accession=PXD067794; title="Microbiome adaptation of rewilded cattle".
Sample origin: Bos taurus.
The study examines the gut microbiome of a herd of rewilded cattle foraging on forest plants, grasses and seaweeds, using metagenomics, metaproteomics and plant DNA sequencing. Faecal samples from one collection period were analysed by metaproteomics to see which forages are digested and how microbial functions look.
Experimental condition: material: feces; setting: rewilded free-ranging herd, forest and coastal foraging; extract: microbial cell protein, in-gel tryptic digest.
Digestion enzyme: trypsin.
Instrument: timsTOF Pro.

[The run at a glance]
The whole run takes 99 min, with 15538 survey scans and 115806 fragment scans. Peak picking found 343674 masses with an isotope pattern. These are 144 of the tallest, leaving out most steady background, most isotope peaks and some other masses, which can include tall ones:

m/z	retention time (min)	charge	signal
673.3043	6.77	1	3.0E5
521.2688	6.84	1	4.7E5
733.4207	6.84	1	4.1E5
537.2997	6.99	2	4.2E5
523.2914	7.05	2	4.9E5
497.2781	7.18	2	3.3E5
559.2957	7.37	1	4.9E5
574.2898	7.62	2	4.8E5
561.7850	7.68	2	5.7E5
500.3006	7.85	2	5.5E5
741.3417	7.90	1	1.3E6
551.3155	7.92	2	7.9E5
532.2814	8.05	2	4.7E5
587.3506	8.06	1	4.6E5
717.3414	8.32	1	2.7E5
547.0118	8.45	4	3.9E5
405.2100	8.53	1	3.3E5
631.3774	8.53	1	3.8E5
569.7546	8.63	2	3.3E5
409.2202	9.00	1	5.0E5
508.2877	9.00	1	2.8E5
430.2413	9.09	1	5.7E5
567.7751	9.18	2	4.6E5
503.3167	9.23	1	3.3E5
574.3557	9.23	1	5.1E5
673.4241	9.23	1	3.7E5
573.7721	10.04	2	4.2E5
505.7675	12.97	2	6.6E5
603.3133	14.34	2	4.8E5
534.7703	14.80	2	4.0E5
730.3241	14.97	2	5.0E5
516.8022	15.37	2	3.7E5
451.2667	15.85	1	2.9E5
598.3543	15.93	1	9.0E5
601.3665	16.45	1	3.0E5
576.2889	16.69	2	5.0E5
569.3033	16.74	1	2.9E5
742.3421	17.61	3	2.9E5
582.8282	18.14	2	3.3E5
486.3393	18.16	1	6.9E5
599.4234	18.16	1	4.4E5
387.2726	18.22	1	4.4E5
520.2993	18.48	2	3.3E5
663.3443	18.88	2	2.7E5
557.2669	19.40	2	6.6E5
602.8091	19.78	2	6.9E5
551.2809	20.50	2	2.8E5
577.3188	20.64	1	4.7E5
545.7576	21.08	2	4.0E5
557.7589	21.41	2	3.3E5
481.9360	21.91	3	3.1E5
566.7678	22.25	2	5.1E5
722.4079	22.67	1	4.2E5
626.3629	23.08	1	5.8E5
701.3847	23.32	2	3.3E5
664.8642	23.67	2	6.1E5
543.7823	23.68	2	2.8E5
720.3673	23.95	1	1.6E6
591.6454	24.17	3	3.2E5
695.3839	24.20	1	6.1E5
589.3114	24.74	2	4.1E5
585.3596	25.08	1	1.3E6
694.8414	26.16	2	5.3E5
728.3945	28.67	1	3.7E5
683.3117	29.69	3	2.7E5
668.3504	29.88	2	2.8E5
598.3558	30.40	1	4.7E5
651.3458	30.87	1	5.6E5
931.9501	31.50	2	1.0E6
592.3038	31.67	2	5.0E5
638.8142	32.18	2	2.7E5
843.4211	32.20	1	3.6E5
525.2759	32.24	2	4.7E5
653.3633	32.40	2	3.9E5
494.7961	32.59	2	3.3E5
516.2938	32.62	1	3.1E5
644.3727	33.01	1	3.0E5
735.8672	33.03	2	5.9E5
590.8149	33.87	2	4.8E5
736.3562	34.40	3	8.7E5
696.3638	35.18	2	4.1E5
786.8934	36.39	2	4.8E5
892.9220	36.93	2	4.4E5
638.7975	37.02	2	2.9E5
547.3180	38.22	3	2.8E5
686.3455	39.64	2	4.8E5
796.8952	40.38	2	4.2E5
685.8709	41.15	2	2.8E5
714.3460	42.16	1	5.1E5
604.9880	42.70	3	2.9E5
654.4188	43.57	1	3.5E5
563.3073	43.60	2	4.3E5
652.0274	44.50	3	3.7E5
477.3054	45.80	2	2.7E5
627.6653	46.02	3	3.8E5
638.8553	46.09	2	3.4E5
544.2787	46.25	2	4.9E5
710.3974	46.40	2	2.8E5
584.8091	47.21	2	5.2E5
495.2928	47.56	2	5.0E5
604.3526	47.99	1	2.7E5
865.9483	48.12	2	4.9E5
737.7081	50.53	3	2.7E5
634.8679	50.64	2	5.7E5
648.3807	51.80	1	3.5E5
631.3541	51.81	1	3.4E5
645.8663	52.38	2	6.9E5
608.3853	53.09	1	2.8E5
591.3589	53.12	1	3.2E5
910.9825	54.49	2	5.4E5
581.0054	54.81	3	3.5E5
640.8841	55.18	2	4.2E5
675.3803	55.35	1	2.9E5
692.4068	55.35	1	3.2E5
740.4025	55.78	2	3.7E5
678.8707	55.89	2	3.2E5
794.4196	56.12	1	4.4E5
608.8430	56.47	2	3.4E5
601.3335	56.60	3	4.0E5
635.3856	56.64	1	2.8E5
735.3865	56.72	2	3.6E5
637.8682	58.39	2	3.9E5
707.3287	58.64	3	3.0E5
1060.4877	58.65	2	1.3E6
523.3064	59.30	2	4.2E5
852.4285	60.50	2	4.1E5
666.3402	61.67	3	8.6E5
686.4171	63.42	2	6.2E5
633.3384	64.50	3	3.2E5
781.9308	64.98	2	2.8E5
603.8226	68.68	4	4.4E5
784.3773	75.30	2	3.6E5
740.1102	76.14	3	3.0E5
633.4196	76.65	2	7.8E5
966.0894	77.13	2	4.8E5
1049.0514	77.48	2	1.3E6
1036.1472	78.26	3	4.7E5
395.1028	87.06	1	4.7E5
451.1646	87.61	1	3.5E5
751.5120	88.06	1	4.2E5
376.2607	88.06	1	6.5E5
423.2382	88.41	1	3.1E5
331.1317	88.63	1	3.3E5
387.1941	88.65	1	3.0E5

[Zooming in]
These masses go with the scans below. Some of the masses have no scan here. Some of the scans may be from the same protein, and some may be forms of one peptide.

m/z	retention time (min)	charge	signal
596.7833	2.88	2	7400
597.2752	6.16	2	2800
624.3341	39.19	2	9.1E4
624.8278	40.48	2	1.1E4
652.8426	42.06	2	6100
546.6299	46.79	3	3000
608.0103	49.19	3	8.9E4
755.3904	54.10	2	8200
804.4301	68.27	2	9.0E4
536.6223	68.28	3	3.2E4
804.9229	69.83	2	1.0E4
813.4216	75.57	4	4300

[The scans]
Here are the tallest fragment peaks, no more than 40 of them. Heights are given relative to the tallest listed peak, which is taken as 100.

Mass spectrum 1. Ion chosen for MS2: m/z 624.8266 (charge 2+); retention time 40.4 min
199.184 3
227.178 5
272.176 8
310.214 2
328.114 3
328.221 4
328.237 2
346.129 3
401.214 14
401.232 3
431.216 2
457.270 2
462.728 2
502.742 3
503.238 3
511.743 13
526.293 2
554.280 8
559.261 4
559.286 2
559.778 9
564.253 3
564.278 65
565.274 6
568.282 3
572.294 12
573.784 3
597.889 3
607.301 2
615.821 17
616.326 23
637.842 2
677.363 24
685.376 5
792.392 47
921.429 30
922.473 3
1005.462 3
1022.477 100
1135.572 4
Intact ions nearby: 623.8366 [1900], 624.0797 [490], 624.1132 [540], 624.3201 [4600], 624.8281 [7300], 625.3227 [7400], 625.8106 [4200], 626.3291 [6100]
Peak labels: 272.176 is y2 +PR, 401.214 is y3 +Q(deam), 564.278 is y4 +Y, 677.363 is y5 +I, 792.392 is y6 +D, 921.429 is y7 +E, 1022.477 is y8 +T, 511.743 is y8(2+), 1135.572 is y9 +L, 568.282 is y9(2+), 227.178 is b2 +LL, 328.221 is b3 +T, 457.270 is b4 +E, 572.294 is b5 +D, 685.376 is b6 +I, 1005.462 is y8-NH3, 502.742 is y8-H2O(2+), 503.238 is y8-NH3(2+), 559.286 is y9-H2O(2+), 559.778 is y9-NH3(2+), 310.214 is b3-H2O, 554.280 is b5-H2O, 199.184 is a2, 615.821 is precursor-H2O(2+), 616.326 is precursor-NH3(2+)
Best candidate: LLTEDIYQ(deam)PR
Posterior probability: 0.99
Source protein: Alpha-2-macroglobulin (A2M, Q7SIH1)

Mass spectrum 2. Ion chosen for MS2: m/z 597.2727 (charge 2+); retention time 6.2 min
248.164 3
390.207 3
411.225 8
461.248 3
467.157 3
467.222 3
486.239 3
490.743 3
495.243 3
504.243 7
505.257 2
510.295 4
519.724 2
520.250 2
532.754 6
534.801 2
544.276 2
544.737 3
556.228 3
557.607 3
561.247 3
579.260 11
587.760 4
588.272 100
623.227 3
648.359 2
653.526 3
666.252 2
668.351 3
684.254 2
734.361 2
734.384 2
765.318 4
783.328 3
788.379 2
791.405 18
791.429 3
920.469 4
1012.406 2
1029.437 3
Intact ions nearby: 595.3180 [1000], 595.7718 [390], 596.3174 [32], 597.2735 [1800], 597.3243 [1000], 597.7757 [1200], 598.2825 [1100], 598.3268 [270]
Peak labels: 248.164 is y2 +TK, 411.225 is y3 +Y, 510.295 is y4 +V, 734.384 is y6 +SH, 791.405 is y7 +G, 504.243 is y9(2+) +SQ(deam), 532.754 is y10(2+) +G, 684.254 is b7, 783.328 is b8 +V, 495.243 is y9-H2O(2+), 666.252 is b7-H2O, 765.318 is b8-H2O, 1029.437 is b10-H2O, 588.272 is precursor-H2O(2+)
Best candidate: EGSQ(deam)GSHVYTK
Posterior probability: 0.95
Source protein: Alpha-2-macroglobulin (A2M, Q7SIH1)

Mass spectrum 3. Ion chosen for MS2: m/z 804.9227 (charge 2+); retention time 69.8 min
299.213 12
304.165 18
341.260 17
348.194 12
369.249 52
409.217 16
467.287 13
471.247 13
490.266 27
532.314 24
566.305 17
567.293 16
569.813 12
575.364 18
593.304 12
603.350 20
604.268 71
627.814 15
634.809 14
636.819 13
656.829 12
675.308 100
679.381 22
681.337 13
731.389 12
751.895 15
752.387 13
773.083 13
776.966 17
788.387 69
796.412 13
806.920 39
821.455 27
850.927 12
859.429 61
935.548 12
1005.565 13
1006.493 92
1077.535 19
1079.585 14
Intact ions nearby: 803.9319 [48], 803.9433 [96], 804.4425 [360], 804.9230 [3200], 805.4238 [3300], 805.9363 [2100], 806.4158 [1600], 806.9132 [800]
Peak labels: 304.165 is y2 +ER, 604.268 is y5 +GNQ(deam), 675.308 is y6 +A, 788.387 is y7 +L, 859.429 is y8 +A, 1006.493 is y9 +F, 1077.535 is y10 +A, 369.249 is b4, 532.314 is b5 +Y, 603.350 is b6 +A, 821.455 is b8 +FA, 1005.565 is b10 +LA, 796.412 is precursor-NH3(2+), 348.194 is internal LAY
Best candidate: ALLAYAFALAGNQ(deam)ER
Posterior probability: 0.70
Next best: ALLAYAFALAGN(deam)QER (0.25)
The doubt is over which residue is modified.
Source protein: Alpha-2-macroglobulin (A2M, Q7SIH1)

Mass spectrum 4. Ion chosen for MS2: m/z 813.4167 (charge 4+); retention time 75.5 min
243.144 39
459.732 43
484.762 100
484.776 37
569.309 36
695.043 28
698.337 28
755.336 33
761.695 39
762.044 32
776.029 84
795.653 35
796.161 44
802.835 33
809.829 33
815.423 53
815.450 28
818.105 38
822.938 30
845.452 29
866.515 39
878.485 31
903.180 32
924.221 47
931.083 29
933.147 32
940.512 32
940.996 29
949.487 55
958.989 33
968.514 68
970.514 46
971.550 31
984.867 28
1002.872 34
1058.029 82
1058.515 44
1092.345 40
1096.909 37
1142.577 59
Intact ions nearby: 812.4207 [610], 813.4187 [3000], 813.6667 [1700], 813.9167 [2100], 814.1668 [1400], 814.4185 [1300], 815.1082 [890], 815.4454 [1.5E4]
Peak labels: none made
Best candidate: unidentified

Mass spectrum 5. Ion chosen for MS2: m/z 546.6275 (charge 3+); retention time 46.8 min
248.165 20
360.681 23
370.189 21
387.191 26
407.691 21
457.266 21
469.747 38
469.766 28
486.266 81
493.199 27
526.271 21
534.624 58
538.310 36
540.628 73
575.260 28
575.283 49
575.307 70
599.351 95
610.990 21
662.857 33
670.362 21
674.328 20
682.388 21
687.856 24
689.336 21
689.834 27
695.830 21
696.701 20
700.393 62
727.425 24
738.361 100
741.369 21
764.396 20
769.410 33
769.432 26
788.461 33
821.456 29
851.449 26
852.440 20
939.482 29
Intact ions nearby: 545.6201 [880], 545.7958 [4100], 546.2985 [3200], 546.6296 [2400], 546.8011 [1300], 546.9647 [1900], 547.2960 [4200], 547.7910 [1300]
Peak labels: 575.307 is y5, 738.361 is y6 +Y, 851.449 is y7 +L, 469.747 is y8(2+) +S, 387.191 is b3 +RTE, 486.266 is b4 +V, 599.351 is b5 +L, 700.393 is b6 +T, 360.681 is y6-H2O(2+), 682.388 is b6-H2O, 769.410 is b7-H2O, 687.856 is b12-H2O(2+), 540.628 is precursor-H2O(3+)
Best candidate: RTEVLTSLYEEAVK
Posterior probability: 0.99
Source protein: Alpha-2-macroglobulin (A2M, Q7SIH1)

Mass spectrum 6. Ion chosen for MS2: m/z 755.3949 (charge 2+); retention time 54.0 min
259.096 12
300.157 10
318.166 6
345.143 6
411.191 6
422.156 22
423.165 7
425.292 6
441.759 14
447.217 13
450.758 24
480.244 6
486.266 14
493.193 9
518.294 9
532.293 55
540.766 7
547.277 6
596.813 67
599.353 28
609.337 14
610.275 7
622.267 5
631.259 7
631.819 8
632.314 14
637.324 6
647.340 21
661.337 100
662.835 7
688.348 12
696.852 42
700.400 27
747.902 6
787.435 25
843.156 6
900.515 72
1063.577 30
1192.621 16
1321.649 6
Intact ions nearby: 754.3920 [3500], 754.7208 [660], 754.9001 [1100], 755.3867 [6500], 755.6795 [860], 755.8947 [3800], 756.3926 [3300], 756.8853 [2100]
Compared with scan 5, this peptide measures about 128.09 Da lighter. Recurring here: that scan's b4, b5 and b6. Shifted by that mass: scan 5's y6 to 610.275 (y5 here).
Peak labels: 318.166 is y3 +EAV, 610.275 is y5 +YE, 486.266 is b4, 599.353 is b5 +L, 700.400 is b6 +T, 787.435 is b7 +S, 900.515 is b8 +L, 450.758 is b8(2+), 1063.577 is b9 +Y, 532.293 is b9(2+), 1192.621 is b10 +E, 596.813 is b10(2+), 1321.649 is b11 +E, 661.337 is b11(2+), 696.852 is b12(2+) +A, 300.157 is y3-H2O, 441.759 is b8-H2O(2+), 688.348 is b12-NH3(2+), 422.156 is internal YEE, 493.193 is internal YEEA
Best candidate: RTEVLTSLYEEAV
Posterior probability: 0.99
Source protein: Alpha-2-macroglobulin (A2M, Q7SIH1)

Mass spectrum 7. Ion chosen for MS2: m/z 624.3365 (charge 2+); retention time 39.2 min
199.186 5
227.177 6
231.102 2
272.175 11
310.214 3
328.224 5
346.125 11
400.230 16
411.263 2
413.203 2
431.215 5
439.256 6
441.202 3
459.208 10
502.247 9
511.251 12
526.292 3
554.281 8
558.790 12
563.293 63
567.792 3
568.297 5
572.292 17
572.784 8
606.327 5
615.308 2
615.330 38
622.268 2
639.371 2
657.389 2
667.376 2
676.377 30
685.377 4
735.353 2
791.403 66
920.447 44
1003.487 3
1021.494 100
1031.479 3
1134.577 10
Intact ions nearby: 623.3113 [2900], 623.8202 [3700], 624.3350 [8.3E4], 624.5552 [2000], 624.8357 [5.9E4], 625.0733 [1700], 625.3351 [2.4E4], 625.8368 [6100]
Compared with scan 1, the neutral mass is about 0.98 Da lighter. Shared peaks include that scan's b2, b3, b5 and b6. Shifted by that mass: scan 1's y3 to 400.230, y4 to 563.293, y5 to 676.377, y6 to 791.403, y7 to 920.447.
Peak labels: 400.230 is y3 +QPR, 563.293 is y4 +Y, 676.377 is y5 +I, 791.403 is y6 +D, 920.447 is y7 +E, 1021.494 is y8 +T, 511.251 is y8(2+), 1134.577 is y9 +L, 567.792 is y9(2+), 227.177 is b2 +LL, 328.224 is b3 +T, 572.292 is b5 +ED, 685.377 is b6 +I, 1003.487 is y8-H2O, 502.247 is y8-H2O(2+), 558.790 is y9-H2O(2+), 310.214 is b3-H2O, 439.256 is b4-H2O, 554.281 is b5-H2O, 615.330 is precursor-H2O(2+), 346.125 is internal TED, 459.208 is internal LTED
Best candidate: LLTEDIYQPR
Posterior probability: 0.99
Source protein: Alpha-2-macroglobulin (A2M, Q7SIH1)

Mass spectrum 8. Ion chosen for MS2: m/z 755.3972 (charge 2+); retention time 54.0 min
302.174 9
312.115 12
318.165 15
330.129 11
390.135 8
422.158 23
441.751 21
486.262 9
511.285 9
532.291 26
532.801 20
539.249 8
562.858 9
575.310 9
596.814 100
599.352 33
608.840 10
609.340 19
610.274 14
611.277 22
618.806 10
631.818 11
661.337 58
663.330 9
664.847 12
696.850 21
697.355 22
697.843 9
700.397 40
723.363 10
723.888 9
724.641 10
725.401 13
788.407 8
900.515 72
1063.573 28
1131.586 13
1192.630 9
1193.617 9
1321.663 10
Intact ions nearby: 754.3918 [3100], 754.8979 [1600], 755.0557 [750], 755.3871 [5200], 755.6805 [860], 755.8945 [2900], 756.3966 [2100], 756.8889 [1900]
The same precursor as scan 6 and at about the same time. The peaks in common include that scan's b9(2+), b10, b10(2+), b11, b11(2+), b12(2+), y3 and y5.
Peak labels: 318.165 is y3 +EAV, 610.274 is y5 +YE, 723.363 is y6 +L, 486.262 is b4, 599.352 is b5 +L, 700.397 is b6 +T, 900.515 is b8 +SL, 1063.573 is b9 +Y, 532.291 is b9(2+), 1192.630 is b10 +E, 596.814 is b10(2+), 1321.663 is b11 +E, 661.337 is b11(2+), 696.850 is b12(2+) +A, 441.751 is b8-H2O(2+), 302.174 is internal LTS, 330.129 is internal EEA, 422.158 is internal YEE, 697.355 is b12(2+) iso1
Best candidate: RTEVLTSLYEEAV
Posterior probability: 0.99
Source protein: Alpha-2-macroglobulin (A2M, Q7SIH1)

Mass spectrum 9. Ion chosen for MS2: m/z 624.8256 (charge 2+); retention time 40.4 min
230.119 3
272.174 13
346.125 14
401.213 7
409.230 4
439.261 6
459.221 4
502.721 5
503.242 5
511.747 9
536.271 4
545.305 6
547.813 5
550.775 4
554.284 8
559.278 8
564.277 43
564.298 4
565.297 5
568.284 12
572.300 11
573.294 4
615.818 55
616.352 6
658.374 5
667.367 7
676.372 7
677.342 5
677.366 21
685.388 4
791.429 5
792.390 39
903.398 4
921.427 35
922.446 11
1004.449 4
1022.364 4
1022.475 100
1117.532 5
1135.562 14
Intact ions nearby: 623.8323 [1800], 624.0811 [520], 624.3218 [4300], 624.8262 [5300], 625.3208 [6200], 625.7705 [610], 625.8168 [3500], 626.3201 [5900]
Same precursor as scan 1 and at about the same time. Recurring here: that scan's y4, y5, y6, y7, y8, y8(2+), y9 and y9(2+).
Peak labels: 272.174 is y2 +PR, 401.213 is y3 +Q(deam), 564.277 is y4 +Y, 677.366 is y5 +I, 792.390 is y6 +D, 921.427 is y7 +E, 1022.475 is y8 +T, 511.747 is y8(2+), 1135.562 is y9 +L, 568.284 is y9(2+), 572.300 is b5, 685.388 is b6 +I, 1004.449 is y8-H2O, 1117.532 is y9-H2O, 559.278 is y9-H2O(2+), 439.261 is b4-H2O, 554.284 is b5-H2O, 667.367 is b6-H2O, 615.818 is precursor-H2O(2+), 346.125 is internal TED
Best candidate: LLTEDIYQ(deam)PR
Posterior probability: 0.99
Source protein: Alpha-2-macroglobulin (A2M, Q7SIH1)

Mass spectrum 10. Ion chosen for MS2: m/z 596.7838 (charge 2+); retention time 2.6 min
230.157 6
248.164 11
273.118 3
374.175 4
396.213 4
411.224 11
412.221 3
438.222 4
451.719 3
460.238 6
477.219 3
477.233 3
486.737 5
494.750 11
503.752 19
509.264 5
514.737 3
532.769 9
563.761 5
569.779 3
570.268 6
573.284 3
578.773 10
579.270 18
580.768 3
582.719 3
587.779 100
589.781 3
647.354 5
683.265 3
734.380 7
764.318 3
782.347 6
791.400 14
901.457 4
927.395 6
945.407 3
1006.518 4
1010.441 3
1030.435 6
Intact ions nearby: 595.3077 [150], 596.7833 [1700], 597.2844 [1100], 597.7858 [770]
Against scan 2, this peptide measures about 0.98 Da lighter. The peaks in common include that scan's y2, y3, y6 and y7. Shifted by that mass, divided by the ion's charge: scan 2's b7 to 683.265, b8 to 782.347, y9(2+) to 503.752.
Peak labels: 248.164 is y2 +TK, 411.224 is y3 +Y, 647.354 is y5 +HV, 734.380 is y6 +S, 791.400 is y7 +G, 396.213 is y7(2+), 460.238 is y8(2+) +Q, 503.752 is y9(2+) +S, 683.265 is b7, 782.347 is b8 +V, 945.407 is b9 +Y, 901.457 is y8-H2O, 451.719 is y8-NH3(2+), 494.750 is y9-H2O(2+), 764.318 is b8-H2O, 927.395 is b9-H2O, 587.779 is precursor-H2O(2+), 273.118 is internal GSQ
Best candidate: EGSQGSHVYTK
Posterior probability: 0.99
Source protein: Alpha-2-macroglobulin (A2M, Q7SIH1)

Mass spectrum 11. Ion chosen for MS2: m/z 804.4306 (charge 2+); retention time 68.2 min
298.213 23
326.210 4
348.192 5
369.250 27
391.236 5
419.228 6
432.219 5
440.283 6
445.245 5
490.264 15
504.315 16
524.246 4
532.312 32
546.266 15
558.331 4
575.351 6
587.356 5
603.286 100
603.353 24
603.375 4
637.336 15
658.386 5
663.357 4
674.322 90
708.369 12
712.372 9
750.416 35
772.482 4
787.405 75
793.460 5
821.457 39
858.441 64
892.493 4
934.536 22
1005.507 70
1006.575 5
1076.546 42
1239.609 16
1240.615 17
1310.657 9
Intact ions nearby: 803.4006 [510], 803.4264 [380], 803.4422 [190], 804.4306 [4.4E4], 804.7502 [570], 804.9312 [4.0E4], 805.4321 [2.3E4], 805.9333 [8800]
Peak labels: 432.219 is y3 +QER, 546.266 is y4 +N, 603.286 is y5 +G, 674.322 is y6 +A, 787.405 is y7 +L, 858.441 is y8 +A, 1005.507 is y9 +F, 1076.546 is y10 +A, 1239.609 is y11 +Y, 1310.657 is y12 +A, 712.372 is y13(2+) +L, 298.213 is b3 +ALL, 369.250 is b4 +A, 532.312 is b5 +Y, 603.353 is b6 +A, 750.416 is b7 +F, 821.457 is b8 +A, 934.536 is b9 +L, 504.315 is a5, 575.351 is a6, 793.460 is a8, 348.192 is internal LAY, 419.228 is internal LAYA, 1240.615 is y11 iso1
Best candidate: ALLAYAFALAGNQER
Posterior probability: 0.99
Source protein: Alpha-2-macroglobulin (A2M, Q7SIH1)

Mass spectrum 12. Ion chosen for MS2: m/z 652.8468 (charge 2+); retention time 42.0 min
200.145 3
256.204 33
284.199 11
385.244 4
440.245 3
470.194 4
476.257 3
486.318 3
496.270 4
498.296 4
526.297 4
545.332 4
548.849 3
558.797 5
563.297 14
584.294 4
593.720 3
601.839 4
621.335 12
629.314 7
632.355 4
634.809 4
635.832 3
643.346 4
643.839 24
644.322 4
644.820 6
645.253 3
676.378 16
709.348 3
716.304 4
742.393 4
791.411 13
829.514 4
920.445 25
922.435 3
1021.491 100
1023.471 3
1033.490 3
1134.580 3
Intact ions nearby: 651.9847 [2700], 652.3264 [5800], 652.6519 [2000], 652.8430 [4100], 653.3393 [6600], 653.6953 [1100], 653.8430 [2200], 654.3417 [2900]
Compared with scan 7, the neutral mass is about 57.02 Da heavier. Shared peaks include that scan's y4, y5, y6, y7, y8 and y9. Moved by the same mass: scan 7's b2 to 284.199, b3 to 385.244, b5 to 629.314, b6 to 742.393.
Peak labels: 563.297 is y4, 676.378 is y5 +I, 791.411 is y6 +D, 920.445 is y7 +E, 1021.491 is y8 +T, 1134.580 is y9 +L, 284.199 is b2 +(cam)-LL, 385.244 is b3 +T, 629.314 is b5 +ED, 742.393 is b6 +I, 558.797 is y9-H2O(2+), 496.270 is b4-H2O, 256.204 is a2, 643.839 is precursor-H2O(2+), 644.322 is precursor-NH3(2+), 644.820 is precursor-NH3(2+) iso1
Best candidate: (cam)-LLTEDIYQPR
Posterior probability: 0.85
Source protein: Alpha-2-macroglobulin (A2M, Q7SIH1)

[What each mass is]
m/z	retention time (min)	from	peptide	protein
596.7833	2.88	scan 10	EGSQGSHVYTK	A2M
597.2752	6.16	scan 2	EGSQ(deam)GSHVYTK	A2M
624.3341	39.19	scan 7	LLTEDIYQPR	A2M
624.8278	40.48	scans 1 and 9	LLTEDIYQ(deam)PR	A2M
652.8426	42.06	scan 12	(cam)-LLTEDIYQPR	A2M
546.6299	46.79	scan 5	RTEVLTSLYEEAVK	A2M
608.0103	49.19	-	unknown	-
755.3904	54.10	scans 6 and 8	RTEVLTSLYEEAV	A2M
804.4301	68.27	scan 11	ALLAYAFALAGNQER	A2M
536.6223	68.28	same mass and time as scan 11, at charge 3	ALLAYAFALAGNQER	A2M
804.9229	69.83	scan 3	ALLAYAFALAGNQ(deam)ER (site uncertain)	A2M
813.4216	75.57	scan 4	unknown	-

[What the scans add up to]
- Scans 1, 2, 3, 5, 6, 7, 8, 9, 10, 11 and 12: 5 peptides of Alpha-2-macroglobulin (A2M, Q7SIH1). These scans cover residues 1174-1213 and 1228-1237 of its 1510 residues.